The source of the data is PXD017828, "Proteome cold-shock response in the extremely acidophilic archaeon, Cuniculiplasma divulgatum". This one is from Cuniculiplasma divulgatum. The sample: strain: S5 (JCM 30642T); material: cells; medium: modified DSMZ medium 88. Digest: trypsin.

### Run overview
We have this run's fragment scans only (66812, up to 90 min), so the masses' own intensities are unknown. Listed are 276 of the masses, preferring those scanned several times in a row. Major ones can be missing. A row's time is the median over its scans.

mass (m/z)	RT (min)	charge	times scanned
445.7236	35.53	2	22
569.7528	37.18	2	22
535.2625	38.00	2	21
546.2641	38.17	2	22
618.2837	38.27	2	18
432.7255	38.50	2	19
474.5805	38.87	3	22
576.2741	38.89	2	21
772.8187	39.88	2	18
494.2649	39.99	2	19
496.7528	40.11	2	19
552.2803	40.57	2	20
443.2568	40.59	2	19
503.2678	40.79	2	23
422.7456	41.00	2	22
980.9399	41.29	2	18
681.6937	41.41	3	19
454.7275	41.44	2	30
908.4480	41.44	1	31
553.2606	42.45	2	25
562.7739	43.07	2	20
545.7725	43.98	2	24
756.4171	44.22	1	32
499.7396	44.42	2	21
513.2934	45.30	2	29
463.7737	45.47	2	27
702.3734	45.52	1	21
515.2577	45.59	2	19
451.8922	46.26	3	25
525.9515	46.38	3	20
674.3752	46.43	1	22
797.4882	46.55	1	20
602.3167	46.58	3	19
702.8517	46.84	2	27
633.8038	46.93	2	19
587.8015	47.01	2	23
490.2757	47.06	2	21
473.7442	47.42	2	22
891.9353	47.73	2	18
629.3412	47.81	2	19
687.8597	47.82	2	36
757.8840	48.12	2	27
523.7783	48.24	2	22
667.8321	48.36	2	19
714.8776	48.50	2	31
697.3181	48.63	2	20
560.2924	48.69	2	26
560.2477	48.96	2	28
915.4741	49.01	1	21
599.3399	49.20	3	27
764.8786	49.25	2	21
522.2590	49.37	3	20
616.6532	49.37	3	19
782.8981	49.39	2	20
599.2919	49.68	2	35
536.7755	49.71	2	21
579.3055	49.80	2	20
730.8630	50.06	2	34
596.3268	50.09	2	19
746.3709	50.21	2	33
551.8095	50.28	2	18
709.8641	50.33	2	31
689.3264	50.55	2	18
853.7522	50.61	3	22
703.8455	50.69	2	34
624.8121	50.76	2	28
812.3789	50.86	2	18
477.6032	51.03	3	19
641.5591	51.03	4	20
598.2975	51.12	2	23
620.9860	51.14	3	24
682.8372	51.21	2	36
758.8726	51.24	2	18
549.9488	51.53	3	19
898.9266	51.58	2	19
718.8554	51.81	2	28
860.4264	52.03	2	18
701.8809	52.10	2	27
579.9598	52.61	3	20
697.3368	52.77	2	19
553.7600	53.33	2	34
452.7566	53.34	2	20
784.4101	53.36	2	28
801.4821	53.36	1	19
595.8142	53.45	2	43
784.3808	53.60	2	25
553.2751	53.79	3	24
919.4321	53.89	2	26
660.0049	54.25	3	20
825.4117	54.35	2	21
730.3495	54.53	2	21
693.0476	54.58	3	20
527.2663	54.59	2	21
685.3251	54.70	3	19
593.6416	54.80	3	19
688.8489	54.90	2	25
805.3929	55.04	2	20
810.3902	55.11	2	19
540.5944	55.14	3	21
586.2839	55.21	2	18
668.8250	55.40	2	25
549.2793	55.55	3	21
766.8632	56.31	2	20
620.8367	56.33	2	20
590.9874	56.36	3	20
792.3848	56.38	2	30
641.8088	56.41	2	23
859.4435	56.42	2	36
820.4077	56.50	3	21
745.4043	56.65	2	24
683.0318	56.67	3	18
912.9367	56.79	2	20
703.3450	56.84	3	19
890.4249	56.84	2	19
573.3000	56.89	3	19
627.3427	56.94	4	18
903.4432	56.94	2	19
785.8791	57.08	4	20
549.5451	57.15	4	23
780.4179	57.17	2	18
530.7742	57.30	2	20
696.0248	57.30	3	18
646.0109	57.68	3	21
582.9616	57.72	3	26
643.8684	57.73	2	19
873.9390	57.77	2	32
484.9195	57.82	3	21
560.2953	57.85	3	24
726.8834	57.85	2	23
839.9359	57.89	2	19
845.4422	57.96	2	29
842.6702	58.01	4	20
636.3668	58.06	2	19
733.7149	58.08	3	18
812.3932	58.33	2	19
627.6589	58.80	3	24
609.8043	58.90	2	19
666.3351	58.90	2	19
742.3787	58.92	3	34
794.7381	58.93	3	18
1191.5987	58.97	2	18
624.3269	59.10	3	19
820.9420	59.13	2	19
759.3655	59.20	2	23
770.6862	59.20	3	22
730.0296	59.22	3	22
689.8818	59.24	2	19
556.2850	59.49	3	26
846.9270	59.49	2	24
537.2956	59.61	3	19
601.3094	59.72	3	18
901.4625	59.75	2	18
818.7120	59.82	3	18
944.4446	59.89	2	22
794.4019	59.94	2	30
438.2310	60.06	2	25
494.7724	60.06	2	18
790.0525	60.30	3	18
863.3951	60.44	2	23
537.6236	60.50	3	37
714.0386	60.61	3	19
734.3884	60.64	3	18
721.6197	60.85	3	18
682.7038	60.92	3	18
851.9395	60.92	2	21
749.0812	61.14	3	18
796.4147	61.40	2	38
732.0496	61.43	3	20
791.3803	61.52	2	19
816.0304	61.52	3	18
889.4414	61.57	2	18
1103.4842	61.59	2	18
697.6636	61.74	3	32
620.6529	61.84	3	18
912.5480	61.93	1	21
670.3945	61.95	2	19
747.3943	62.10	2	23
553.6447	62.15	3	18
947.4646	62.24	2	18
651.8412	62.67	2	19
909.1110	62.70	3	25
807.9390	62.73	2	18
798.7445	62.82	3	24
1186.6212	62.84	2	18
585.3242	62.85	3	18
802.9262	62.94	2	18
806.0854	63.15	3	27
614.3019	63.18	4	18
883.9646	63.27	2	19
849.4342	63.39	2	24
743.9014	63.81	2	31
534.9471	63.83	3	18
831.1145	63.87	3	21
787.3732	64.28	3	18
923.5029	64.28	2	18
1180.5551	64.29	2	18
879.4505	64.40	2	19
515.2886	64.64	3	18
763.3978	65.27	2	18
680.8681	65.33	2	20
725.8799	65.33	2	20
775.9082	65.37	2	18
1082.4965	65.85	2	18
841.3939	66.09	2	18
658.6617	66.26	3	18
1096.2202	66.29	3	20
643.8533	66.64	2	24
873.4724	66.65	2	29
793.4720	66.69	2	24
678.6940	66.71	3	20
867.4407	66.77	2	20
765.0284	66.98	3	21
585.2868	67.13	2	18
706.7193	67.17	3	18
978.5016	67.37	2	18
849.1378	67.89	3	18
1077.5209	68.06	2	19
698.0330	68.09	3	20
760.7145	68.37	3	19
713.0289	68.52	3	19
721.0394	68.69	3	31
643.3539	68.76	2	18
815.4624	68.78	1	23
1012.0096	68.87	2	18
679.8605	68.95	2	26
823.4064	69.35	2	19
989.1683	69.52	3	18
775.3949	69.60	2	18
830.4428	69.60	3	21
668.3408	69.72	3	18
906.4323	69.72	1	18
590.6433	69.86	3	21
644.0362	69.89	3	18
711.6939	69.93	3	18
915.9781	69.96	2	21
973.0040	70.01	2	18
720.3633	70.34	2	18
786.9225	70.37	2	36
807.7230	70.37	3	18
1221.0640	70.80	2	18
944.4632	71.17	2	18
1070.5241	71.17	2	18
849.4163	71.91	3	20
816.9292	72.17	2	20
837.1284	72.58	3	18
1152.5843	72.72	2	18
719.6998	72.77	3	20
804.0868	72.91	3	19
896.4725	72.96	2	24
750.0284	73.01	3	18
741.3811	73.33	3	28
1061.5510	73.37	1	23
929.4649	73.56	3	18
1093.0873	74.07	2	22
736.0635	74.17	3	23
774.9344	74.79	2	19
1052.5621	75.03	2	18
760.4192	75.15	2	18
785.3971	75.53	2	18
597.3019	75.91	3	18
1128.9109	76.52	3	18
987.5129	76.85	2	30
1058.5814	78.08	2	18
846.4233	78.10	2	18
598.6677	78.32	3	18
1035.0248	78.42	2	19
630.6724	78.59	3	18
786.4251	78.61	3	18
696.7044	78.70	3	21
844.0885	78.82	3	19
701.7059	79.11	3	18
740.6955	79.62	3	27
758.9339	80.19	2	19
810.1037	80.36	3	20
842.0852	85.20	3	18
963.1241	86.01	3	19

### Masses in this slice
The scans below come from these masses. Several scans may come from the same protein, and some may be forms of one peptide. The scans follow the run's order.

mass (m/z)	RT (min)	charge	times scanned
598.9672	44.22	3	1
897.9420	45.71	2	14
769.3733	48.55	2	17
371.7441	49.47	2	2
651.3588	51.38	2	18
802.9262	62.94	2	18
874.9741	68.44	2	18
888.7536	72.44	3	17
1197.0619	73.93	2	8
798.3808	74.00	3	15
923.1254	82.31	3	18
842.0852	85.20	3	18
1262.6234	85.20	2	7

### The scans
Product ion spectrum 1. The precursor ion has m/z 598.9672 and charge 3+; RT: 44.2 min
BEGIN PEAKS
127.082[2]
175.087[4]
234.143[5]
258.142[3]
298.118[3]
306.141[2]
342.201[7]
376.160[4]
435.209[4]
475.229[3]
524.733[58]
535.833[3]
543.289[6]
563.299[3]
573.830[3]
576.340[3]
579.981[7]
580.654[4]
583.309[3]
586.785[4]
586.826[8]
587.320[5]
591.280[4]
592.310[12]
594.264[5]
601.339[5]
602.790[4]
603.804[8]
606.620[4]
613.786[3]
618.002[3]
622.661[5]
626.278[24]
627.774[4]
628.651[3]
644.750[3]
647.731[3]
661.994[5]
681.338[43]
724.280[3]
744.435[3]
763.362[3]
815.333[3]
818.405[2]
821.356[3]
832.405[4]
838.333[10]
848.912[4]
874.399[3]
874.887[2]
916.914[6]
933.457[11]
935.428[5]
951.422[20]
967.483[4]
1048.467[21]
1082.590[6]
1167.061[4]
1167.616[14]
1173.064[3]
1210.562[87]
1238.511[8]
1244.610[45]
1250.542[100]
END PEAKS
Peak annotations: 832.405: y7 | 933.457: y8 | 258.142: b2 | 763.362: b7 | 1244.610: b12-H2O
Best candidate: EKGEVYGVTLEGQEEK (confidence 0.90)
Source protein: Electron transfer flavoprotein subunit alpha (CPM_1872, A0A1N5WRW3)

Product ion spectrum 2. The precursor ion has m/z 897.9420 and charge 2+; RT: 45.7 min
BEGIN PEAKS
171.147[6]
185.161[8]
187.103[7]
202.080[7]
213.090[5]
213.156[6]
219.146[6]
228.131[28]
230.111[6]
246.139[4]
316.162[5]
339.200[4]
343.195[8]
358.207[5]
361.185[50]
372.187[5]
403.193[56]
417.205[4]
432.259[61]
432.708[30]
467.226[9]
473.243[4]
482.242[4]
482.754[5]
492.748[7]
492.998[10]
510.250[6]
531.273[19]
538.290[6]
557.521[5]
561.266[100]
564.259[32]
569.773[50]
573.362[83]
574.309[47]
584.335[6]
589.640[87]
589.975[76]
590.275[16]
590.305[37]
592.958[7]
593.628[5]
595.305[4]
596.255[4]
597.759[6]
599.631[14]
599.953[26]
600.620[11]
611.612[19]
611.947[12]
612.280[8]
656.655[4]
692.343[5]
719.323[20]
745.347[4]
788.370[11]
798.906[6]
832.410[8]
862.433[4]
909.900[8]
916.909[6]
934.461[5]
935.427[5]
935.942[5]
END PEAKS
Peak annotations: 590.275: y5 | 719.323: y6 | 832.410: y7 | 467.226: y8++ | 862.433: b8 | 482.242: b9++ | 745.347: b7-H2O | 473.243: b9-H2O++
Best candidate: EKGEVYGVTLEGQEEK (confidence 0.90)
Source protein: Electron transfer flavoprotein subunit alpha (CPM_1872, A0A1N5WRW3)

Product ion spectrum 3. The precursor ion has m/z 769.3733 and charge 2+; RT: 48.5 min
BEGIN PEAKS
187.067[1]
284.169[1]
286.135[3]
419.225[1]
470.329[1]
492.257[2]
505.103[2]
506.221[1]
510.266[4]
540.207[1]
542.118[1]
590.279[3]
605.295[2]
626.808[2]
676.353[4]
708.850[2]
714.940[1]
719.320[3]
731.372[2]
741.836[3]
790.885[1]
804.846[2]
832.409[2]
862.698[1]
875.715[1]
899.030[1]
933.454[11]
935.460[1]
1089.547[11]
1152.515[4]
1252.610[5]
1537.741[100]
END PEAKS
Relative to scan 2, this peptide measures about 257.14 Da lighter. Shared peaks include scan 2's y5, y6 and y7. Shifted by that mass: that scan's b8 to 605.295 (b6 here).
Peak annotations: 590.279: y5 | 719.320: y6 | 832.409: y7 | 933.454: y8 | 1089.547: y10 | 1252.610: y11 | 626.808: y11++ | 506.221: b5 | 605.295: b6 | 1537.741: prec
Best candidate: GEVYGVTLEGQEEK (confidence 0.99)
Source protein: Electron transfer flavoprotein subunit alpha (CPM_1872, A0A1N5WRW3)

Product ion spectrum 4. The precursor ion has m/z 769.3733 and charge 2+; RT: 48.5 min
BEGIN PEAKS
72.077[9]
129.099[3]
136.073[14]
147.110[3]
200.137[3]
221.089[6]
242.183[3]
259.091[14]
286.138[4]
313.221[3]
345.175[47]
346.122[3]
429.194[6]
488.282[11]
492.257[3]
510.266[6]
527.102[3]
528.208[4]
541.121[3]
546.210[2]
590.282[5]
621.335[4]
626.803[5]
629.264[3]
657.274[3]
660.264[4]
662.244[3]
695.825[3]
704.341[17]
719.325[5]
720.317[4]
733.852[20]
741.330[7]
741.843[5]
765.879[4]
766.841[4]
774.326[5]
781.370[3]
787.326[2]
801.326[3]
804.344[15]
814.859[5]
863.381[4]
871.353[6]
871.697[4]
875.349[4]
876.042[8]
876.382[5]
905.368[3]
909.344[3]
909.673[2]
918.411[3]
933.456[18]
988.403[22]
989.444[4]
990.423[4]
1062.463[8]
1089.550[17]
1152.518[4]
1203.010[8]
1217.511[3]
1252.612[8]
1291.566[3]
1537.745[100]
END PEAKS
The same precursor as scan 3 and at about the same time. Shared peaks include scan 3's y5, y6, y8, y10, y11 and y11++.
Peak annotations: 590.282: y5 | 719.325: y6 | 933.456: y8 | 1089.550: y10 | 1252.612: y11 | 626.803: y11++ | 286.138: b3 | 1537.745: prec
Best candidate: GEVYGVTLEGQEEK (confidence 0.90)
Source protein: Electron transfer flavoprotein subunit alpha (CPM_1872, A0A1N5WRW3)

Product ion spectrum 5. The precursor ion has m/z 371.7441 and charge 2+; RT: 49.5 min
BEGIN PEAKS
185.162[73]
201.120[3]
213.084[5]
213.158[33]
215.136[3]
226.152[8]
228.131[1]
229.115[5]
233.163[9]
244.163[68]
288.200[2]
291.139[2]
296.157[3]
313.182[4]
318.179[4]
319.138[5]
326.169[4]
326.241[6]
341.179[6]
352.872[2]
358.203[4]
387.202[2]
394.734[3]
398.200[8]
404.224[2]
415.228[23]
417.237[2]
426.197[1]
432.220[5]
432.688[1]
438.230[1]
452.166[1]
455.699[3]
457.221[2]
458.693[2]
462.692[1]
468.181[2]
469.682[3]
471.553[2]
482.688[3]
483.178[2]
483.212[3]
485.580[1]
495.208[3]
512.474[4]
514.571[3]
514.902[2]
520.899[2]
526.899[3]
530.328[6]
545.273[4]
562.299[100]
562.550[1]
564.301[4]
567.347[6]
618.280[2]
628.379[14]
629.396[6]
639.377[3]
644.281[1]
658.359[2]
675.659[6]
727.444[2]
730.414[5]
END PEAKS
Peak annotations: 530.328: y5 | 629.396: y6 | 213.158: b2 | 185.162: a2
Best candidate: LVAALKQ (confidence 0.85)
Source protein: Electron transfer flavoprotein subunit alpha (CPM_1872, A0A1N5WRW3)

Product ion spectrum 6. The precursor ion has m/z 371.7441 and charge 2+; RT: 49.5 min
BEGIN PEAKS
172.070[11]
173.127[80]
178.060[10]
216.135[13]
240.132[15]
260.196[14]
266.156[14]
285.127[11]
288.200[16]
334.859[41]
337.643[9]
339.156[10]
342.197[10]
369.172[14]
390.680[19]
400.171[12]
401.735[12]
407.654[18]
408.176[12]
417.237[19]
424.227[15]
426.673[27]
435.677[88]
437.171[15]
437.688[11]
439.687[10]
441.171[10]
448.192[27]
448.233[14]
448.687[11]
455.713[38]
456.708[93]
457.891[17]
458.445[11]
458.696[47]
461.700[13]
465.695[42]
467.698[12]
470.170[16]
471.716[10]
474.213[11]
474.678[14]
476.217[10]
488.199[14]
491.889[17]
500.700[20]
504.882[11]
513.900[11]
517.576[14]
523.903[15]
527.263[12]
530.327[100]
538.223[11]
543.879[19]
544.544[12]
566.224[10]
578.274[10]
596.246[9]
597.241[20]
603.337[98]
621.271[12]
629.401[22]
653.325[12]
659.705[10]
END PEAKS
Peak annotations: 530.327: y5 | 629.401: y6
Best candidate: LVAALKQ (confidence 0.90)
Source protein: Electron transfer flavoprotein subunit alpha (CPM_1872, A0A1N5WRW3)

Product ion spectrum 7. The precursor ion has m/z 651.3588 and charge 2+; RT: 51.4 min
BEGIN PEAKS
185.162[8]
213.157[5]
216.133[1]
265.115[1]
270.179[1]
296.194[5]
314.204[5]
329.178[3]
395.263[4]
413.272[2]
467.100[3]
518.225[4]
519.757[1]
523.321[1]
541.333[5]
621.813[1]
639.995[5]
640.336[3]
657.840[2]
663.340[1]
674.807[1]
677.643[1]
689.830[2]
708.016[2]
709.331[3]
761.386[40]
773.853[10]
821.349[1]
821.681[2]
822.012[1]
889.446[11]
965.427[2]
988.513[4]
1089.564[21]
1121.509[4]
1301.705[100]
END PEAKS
Peak annotations: 761.386: y7 | 889.446: y8 | 988.513: y9 | 1089.564: y10 | 213.157: b2 | 314.204: b3 | 413.272: b4 | 541.333: b5 | 296.194: b3-H2O | 395.263: b4-H2O | 523.321: b5-H2O | 185.162: a2 | 1301.705: prec | 518.225: PGSFE internal
Best candidate: VITVQPGSFEPK (confidence 0.90)
Source protein: Electron transfer flavoprotein subunit alpha (CPM_1872, A0A1N5WRW3)

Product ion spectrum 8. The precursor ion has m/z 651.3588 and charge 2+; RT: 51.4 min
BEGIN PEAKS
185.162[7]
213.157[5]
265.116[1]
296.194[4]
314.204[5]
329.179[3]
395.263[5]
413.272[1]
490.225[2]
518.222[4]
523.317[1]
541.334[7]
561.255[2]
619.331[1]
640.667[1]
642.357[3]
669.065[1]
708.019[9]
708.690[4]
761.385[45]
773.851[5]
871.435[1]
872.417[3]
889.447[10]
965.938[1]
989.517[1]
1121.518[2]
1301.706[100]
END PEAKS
The same precursor as scan 7 and at about the same time. Recurring here: scan 7's b2, b3, b4, b5, y7 and y8.
Peak annotations: 761.385: y7 | 889.447: y8 | 213.157: b2 | 314.204: b3 | 413.272: b4 | 541.334: b5 | 871.435: y8-H2O | 872.417: y8-NH3 | 296.194: b3-H2O | 395.263: b4-H2O | 523.317: b5-H2O | 185.162: a2 | 642.357: prec-H2O++ | 1301.706: prec | 329.179: TVQ internal | 518.222: PGSFE internal
Best candidate: VITVQPGSFEPK (confidence 0.90)
Source protein: Electron transfer flavoprotein subunit alpha (CPM_1872, A0A1N5WRW3)

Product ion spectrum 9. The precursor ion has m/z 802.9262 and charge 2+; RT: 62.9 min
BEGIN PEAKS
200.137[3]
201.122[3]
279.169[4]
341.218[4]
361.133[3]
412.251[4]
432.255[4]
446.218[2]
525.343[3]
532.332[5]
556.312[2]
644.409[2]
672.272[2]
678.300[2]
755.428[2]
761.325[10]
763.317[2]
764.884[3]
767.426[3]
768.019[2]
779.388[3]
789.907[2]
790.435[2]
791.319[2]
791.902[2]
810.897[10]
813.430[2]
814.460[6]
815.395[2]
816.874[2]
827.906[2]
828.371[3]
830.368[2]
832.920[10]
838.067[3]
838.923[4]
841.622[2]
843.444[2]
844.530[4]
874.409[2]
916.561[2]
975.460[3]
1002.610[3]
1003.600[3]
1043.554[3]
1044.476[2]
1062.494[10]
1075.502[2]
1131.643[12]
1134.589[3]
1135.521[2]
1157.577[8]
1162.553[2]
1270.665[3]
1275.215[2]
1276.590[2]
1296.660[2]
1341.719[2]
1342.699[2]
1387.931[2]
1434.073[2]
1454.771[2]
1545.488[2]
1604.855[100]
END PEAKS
Peak annotations: 432.255: y4 | 644.409: y6 | 844.530: y8 | 1002.610: y10 | 1131.643: y11 | 361.133: b4 | 761.325: b8 | 1341.719: y13-H2O | 1342.699: y13-NH3 | 672.272: b7-H2O | 830.368: b9-H2O | 1604.855: prec
Best candidate: SGTDIESASILVSIGR (confidence 0.90)
Source protein: Electron transfer flavoprotein subunit alpha (CPM_1872, A0A1N5WRW3)

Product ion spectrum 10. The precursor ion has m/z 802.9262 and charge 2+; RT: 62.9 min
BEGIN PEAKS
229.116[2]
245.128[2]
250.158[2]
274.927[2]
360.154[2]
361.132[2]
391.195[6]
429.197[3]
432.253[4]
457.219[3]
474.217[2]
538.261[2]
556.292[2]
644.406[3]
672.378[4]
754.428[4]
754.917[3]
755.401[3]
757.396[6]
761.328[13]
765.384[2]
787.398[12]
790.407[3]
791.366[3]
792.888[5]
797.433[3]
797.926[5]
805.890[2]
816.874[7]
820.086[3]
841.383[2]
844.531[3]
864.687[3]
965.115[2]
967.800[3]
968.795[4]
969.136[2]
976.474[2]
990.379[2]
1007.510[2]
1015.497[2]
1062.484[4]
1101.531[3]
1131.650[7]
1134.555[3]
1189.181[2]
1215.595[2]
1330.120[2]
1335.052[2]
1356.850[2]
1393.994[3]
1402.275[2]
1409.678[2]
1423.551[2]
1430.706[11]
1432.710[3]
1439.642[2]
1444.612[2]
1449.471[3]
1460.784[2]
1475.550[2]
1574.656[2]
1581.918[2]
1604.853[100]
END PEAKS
The same precursor as scan 9 and at about the same time. Recurring here: that scan's b4, b8, y4, y6, y8 and y11.
Peak annotations: 432.253: y4 | 644.406: y6 | 844.531: y8 | 1131.650: y11 | 1460.784: y14 | 361.132: b4 | 474.217: b5 | 761.328: b8
Best candidate: SGTDIESASILVSIGR (confidence 0.90)
Source protein: Electron transfer flavoprotein subunit alpha (CPM_1872, A0A1N5WRW3)

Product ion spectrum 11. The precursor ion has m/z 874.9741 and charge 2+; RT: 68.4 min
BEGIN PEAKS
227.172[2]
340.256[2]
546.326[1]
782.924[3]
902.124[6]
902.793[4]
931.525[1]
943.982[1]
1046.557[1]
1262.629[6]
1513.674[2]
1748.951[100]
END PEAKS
Peak annotations: 546.326: y6 | 931.525: y10 | 1046.557: y11 | 1262.629: y13 | 227.172: b2 | 340.256: b3 | 1748.951: prec
Best candidate: LLLFSEDGTNLGGLATK (confidence 0.90)
Source protein: Electron transfer flavoprotein subunit alpha (CPM_1872, A0A1N5WRW3)

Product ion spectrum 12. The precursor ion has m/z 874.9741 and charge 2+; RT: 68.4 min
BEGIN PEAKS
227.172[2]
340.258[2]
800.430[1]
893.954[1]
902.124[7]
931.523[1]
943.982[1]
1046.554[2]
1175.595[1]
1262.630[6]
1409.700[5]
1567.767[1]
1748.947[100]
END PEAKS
The same precursor as scan 11 and at about the same time. Recurring here: scan 11's b3, y10, y11 and y13.
Peak annotations: 931.523: y10 | 1046.554: y11 | 1175.595: y12 | 1262.630: y13 | 1409.700: y14 | 340.258: b3 | 800.430: b7-H2O | 1748.947: prec
Best candidate: LLLFSEDGTNLGGLATK (confidence 0.90)
Source protein: Electron transfer flavoprotein subunit alpha (CPM_1872, A0A1N5WRW3)

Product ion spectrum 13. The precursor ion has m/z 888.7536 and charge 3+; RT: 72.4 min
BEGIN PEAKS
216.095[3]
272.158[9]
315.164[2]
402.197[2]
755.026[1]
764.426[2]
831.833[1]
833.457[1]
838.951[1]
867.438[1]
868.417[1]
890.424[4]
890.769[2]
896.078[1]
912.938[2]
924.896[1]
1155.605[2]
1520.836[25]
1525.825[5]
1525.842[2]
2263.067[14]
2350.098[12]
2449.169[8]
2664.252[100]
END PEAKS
Peak annotations: 2263.067: y19 | 2350.098: y20 | 2449.169: y21 | 216.095: b2 | 315.164: b3 | 402.197: b4 | 2664.252: prec
Best candidate: SQVSPMELENSVLSIDQEMEKDR (confidence 0.60)
Source protein: Electron transfer flavoprotein subunit alpha (CPM_1872, A0A1N5WRW3), if the peptide is right

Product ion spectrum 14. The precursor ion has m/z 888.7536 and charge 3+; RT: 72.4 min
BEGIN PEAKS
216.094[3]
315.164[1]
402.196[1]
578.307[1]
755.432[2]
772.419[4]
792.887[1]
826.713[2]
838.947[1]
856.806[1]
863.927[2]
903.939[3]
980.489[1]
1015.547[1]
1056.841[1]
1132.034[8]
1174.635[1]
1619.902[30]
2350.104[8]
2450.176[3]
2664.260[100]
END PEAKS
Peak annotations: 1132.034: y19++ | 2350.104: y20 | 216.094: b2 | 315.164: b3 | 402.196: b4
Best candidate: SQVSPMELENSVLSIDQEMEKDR (confidence 0.60)
Source protein: Electron transfer flavoprotein subunit alpha (CPM_1872, A0A1N5WRW3), if the peptide is right

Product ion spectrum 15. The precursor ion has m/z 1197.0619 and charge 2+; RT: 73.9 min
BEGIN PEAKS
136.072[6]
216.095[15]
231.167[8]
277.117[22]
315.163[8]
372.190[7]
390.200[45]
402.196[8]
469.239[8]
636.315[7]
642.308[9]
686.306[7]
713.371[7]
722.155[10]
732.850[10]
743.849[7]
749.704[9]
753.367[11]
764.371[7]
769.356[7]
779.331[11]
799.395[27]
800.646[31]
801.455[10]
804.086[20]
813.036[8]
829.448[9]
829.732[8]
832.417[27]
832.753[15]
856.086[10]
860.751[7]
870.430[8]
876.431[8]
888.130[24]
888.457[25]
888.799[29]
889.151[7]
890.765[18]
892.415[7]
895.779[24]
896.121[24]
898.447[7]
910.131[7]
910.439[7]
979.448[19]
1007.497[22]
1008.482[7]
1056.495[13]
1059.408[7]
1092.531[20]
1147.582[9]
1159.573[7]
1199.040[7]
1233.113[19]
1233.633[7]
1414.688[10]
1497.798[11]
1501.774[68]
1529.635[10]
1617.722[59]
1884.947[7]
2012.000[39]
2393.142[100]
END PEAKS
Peak annotations: 779.331: y6 | 892.415: y7 | 979.448: y8 | 1092.531: y9 | 216.095: b2 | 315.163: b3 | 402.196: b4 | 1414.688: b13 | 2393.142: prec
Best candidate: SQVSPMELENSVLSIDQEMEK (confidence 0.90)
Source protein: Electron transfer flavoprotein subunit alpha (CPM_1872, A0A1N5WRW3)

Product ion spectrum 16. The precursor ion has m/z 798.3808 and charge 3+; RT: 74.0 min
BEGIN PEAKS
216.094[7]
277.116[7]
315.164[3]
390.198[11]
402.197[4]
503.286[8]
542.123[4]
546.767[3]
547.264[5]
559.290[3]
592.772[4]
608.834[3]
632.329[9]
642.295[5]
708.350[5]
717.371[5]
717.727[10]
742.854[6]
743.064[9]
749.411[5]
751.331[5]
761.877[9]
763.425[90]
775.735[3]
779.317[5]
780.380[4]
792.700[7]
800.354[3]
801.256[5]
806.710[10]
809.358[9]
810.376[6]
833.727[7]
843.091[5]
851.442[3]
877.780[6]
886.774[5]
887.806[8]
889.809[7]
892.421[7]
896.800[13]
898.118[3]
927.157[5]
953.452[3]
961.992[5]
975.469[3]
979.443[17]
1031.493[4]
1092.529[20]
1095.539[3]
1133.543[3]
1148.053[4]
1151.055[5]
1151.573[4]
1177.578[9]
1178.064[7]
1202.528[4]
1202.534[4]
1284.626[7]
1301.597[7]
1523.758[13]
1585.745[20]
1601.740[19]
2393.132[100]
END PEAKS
Same neutral mass as scan 15, at another charge and at about the same time. Recurring here: that scan's b2, b3, b4, y6, y7, y8 and y9.
Peak annotations: 779.317: y6 | 892.421: y7 | 979.443: y8 | 1092.529: y9 | 546.767: y9++ | 216.094: b2 | 315.164: b3 | 402.197: b4 | 1202.534: b11 | 1301.597: b12 | 792.700: prec-NH3+++ | 547.264: y9++ isotope
Best candidate: SQVSPMELENSVLSIDQEMEK (confidence 0.90)
Source protein: Electron transfer flavoprotein subunit alpha (CPM_1872, A0A1N5WRW3)

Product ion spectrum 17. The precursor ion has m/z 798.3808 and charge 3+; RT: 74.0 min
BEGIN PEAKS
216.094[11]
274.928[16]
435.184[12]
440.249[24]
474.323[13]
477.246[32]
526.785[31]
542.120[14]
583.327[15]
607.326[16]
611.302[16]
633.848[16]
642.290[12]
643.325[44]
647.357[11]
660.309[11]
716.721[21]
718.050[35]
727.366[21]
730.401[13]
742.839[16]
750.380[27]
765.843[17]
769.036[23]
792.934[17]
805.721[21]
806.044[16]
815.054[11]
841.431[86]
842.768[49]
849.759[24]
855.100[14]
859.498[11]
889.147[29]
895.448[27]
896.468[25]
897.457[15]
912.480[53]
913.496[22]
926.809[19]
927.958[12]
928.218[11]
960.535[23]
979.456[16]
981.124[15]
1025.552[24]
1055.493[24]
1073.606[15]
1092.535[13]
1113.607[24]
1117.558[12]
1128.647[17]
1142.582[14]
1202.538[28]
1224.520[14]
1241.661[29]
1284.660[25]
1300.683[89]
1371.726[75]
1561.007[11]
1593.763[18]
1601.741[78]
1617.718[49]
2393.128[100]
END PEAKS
Same precursor as scan 16 and at about the same time. The peaks in common include scan 16's b2, b11, y8 and y9.
Peak annotations: 979.456: y8 | 1092.535: y9 | 216.094: b2 | 1202.538: b11 | 2393.128: prec
Best candidate: SQVSPMELENSVLSIDQEMEK (confidence 0.60)
Source protein: Electron transfer flavoprotein subunit alpha (CPM_1872, A0A1N5WRW3), if the peptide is right

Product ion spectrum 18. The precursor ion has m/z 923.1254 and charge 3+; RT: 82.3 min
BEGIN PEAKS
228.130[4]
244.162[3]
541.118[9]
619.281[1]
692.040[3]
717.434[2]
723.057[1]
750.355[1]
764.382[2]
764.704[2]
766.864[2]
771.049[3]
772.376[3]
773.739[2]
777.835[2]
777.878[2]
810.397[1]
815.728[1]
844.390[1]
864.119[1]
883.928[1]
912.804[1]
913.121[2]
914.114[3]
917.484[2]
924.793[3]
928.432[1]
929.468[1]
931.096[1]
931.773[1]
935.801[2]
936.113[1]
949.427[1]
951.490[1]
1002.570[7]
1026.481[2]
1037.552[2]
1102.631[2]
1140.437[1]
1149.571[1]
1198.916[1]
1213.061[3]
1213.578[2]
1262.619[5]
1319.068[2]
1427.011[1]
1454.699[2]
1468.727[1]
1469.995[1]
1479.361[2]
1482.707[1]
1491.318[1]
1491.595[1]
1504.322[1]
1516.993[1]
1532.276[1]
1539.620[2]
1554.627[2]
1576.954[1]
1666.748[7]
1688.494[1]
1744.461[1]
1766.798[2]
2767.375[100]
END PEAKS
Peak annotations: 244.162: y2 | 717.434: y6 | 1002.570: y9 | 929.468: b8 | 1666.748: b14 | 1213.061: b21++ | 1262.619: b22++ | 2767.375: prec
Best candidate: DKEAPIFQEC[Carbamidomethyl]DYGIVGDLFQVVPK (confidence 0.90)
Source protein: Electron transfer flavoprotein subunit alpha (CPM_1872, A0A1N5WRW3)

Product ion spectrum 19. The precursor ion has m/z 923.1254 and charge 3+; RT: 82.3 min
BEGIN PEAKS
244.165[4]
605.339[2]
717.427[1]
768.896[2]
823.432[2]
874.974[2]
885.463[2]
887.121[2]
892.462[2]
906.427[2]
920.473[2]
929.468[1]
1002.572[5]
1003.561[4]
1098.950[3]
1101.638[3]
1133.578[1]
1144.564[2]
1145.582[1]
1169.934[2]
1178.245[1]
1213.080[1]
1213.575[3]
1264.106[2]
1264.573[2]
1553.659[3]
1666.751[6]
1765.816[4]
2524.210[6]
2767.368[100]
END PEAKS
The same precursor as scan 18 and at about the same time. The peaks in common include scan 18's b8, b14, b21++, y2, y6 and y9.
Peak annotations: 244.165: y2 | 717.427: y6 | 1002.572: y9 | 1101.638: y10 | 929.468: b8 | 1553.659: b13 | 1666.751: b14 | 1765.816: b15 | 1213.080: b21++ | 2524.210: b22 | 2767.368: prec | 1213.575: b21++ isotope
Best candidate: DKEAPIFQEC[Carbamidomethyl]DYGIVGDLFQVVPK (confidence 0.90)
Source protein: Electron transfer flavoprotein subunit alpha (CPM_1872, A0A1N5WRW3)

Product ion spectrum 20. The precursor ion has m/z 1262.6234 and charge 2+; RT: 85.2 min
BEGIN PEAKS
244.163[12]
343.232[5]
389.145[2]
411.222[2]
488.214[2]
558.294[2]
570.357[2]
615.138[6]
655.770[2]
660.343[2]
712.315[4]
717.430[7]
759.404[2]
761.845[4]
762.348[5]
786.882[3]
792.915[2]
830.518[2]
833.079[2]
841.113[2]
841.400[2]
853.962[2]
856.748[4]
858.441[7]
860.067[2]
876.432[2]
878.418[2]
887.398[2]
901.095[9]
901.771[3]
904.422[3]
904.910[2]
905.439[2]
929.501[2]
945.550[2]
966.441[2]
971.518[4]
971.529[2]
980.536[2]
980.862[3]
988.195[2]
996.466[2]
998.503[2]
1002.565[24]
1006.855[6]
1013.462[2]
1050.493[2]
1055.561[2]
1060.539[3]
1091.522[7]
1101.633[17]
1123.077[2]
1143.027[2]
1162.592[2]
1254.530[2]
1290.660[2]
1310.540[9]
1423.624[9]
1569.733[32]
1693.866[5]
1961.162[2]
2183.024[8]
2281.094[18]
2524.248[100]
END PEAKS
Against scan 18, the neutral mass is about 243.12 Da lighter. The peaks in common include scan 18's y2, y6 and y9. Moved by the same mass: scan 18's b14 to 1423.624 (b12 here).
Peak annotations: 244.163: y2 | 343.232: y3 | 570.357: y5 | 717.430: y6 | 830.518: y7 | 945.550: y8 | 1002.565: y9 | 1101.633: y10 | 1162.592: y20++ | 411.222: b4 | 558.294: b5 | 1310.540: b11 | 1423.624: b12 | 2281.094: b20 | 2524.248: prec
Best candidate: EAPIFQEC[Carbamidomethyl]DYGIVGDLFQVVPK (confidence 0.98)
Source protein: Electron transfer flavoprotein subunit alpha (CPM_1872, A0A1N5WRW3)

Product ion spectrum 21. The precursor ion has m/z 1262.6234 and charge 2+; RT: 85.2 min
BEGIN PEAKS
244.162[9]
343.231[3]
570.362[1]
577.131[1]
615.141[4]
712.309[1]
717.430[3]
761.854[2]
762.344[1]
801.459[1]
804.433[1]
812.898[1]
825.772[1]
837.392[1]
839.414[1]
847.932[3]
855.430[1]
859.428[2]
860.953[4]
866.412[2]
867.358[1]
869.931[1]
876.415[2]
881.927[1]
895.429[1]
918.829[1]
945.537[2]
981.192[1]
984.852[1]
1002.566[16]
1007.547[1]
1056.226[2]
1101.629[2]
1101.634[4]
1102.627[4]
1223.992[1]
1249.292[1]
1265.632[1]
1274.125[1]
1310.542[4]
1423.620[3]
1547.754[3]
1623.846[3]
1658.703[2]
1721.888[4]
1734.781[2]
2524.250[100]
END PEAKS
Same precursor as scan 20 and at about the same time. Shared peaks include that scan's b12, y2, y3, y5, y6, y8, y9 and y10.
Peak annotations: 244.162: y2 | 343.231: y3 | 570.362: y5 | 717.430: y6 | 945.537: y8 | 1002.566: y9 | 1101.629: y10 | 855.430: y15++ | 1310.542: b11 | 1423.620: b12 | 2524.250: prec
Best candidate: EAPIFQEC[Carbamidomethyl]DYGIVGDLFQVVPK (confidence 0.90)
Source protein: Electron transfer flavoprotein subunit alpha (CPM_1872, A0A1N5WRW3)

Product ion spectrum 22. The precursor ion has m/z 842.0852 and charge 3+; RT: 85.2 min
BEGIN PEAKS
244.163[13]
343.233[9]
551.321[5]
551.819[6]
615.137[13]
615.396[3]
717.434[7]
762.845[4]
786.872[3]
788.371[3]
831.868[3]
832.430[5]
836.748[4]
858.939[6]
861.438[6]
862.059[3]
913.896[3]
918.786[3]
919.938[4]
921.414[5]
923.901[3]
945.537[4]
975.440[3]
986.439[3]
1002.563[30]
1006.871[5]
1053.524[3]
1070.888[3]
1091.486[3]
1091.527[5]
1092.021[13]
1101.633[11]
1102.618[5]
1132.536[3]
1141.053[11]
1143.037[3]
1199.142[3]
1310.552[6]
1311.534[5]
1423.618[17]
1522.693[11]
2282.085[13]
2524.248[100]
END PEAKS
The same neutral mass as scan 20, at another charge and at about the same time. The peaks in common include that scan's b11, b12, y2, y3, y6, y8, y9 and y10.
Peak annotations: 244.163: y2 | 343.233: y3 | 717.434: y6 | 945.537: y8 | 1002.563: y9 | 1101.633: y10 | 551.321: y10++ | 919.938: y16++ | 975.440: b8 | 1310.552: b11 | 1423.618: b12 | 1522.693: b13 | 2524.248: prec | 551.819: y10++ isotope
Best candidate: EAPIFQEC[Carbamidomethyl]DYGIVGDLFQVVPK (confidence 0.90)
Source protein: Electron transfer flavoprotein subunit alpha (CPM_1872, A0A1N5WRW3)

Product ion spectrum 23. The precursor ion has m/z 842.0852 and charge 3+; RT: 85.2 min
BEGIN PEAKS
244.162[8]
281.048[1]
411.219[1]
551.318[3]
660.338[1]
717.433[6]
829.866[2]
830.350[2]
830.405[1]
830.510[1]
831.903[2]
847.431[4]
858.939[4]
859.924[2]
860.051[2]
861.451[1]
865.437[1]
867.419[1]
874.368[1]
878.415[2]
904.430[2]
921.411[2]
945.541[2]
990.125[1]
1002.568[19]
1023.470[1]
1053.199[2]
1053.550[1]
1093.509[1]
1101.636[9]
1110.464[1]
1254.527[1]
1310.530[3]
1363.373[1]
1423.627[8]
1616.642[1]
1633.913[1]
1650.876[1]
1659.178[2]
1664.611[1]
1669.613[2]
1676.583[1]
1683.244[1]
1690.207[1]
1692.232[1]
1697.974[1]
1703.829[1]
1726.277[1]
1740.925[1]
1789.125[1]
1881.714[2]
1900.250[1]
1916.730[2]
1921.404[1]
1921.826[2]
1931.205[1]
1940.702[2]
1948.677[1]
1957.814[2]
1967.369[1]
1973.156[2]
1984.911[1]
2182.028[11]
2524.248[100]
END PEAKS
The same precursor as scan 22 and at about the same time. The peaks in common include that scan's b11, b12, y2, y6, y8, y9, y10 and y10++.
Peak annotations: 244.162: y2 | 717.433: y6 | 830.510: y7 | 945.541: y8 | 1002.568: y9 | 1101.636: y10 | 551.318: y10++ | 411.219: b4 | 1310.530: b11 | 1423.627: b12 | 2182.028: b19 | 2524.248: prec
Best candidate: EAPIFQEC[Carbamidomethyl]DYGIVGDLFQVVPK (confidence 0.90)
Source protein: Electron transfer flavoprotein subunit alpha (CPM_1872, A0A1N5WRW3)

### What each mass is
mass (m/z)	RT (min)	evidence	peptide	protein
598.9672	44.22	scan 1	EKGEVYGVTLEGQEEK	Electron transfer flavoprotein subunit alpha (A0A1N5WRW3)
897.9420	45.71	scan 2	EKGEVYGVTLEGQEEK	Electron transfer flavoprotein subunit alpha (A0A1N5WRW3)
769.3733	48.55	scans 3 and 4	GEVYGVTLEGQEEK	Electron transfer flavoprotein subunit alpha (A0A1N5WRW3)
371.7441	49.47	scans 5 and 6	LVAALKQ	Electron transfer flavoprotein subunit alpha (A0A1N5WRW3)
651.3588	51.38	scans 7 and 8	VITVQPGSFEPK	Electron transfer flavoprotein subunit alpha (A0A1N5WRW3)
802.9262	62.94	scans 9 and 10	SGTDIESASILVSIGR	Electron transfer flavoprotein subunit alpha (A0A1N5WRW3)
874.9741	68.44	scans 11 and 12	LLLFSEDGTNLGGLATK	Electron transfer flavoprotein subunit alpha (A0A1N5WRW3)
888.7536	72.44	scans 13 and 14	SQVSPMELENSVLSIDQEMEKDR (uncertain)	Electron transfer flavoprotein subunit alpha (A0A1N5WRW3), if the peptide is right
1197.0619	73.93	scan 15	SQVSPMELENSVLSIDQEMEK	Electron transfer flavoprotein subunit alpha (A0A1N5WRW3)
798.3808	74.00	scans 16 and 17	SQVSPMELENSVLSIDQEMEK	Electron transfer flavoprotein subunit alpha (A0A1N5WRW3)
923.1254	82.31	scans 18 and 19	DKEAPIFQEC[Carbamidomethyl]DYGIVGDLFQVVPK	Electron transfer flavoprotein subunit alpha (A0A1N5WRW3)
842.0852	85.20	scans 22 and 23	EAPIFQEC[Carbamidomethyl]DYGIVGDLFQVVPK	Electron transfer flavoprotein subunit alpha (A0A1N5WRW3)
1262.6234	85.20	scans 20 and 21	EAPIFQEC[Carbamidomethyl]DYGIVGDLFQVVPK	Electron transfer flavoprotein subunit alpha (A0A1N5WRW3)

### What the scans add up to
- Scans 1, 2, 3, 4, 5, 6, 7, 8, 9, 10, 11, 12, 15, 16, 18, 19, 20, 21, 22 and 23: 9 peptides of Electron transfer flavoprotein subunit alpha (CPM_1872, A0A1N5WRW3). These scans cover residues 3-19, 22-37, 131-142, 148-168, 171-186 and 266-296 of its 296 residues. Scans 13, 14 and 17 may belong here too.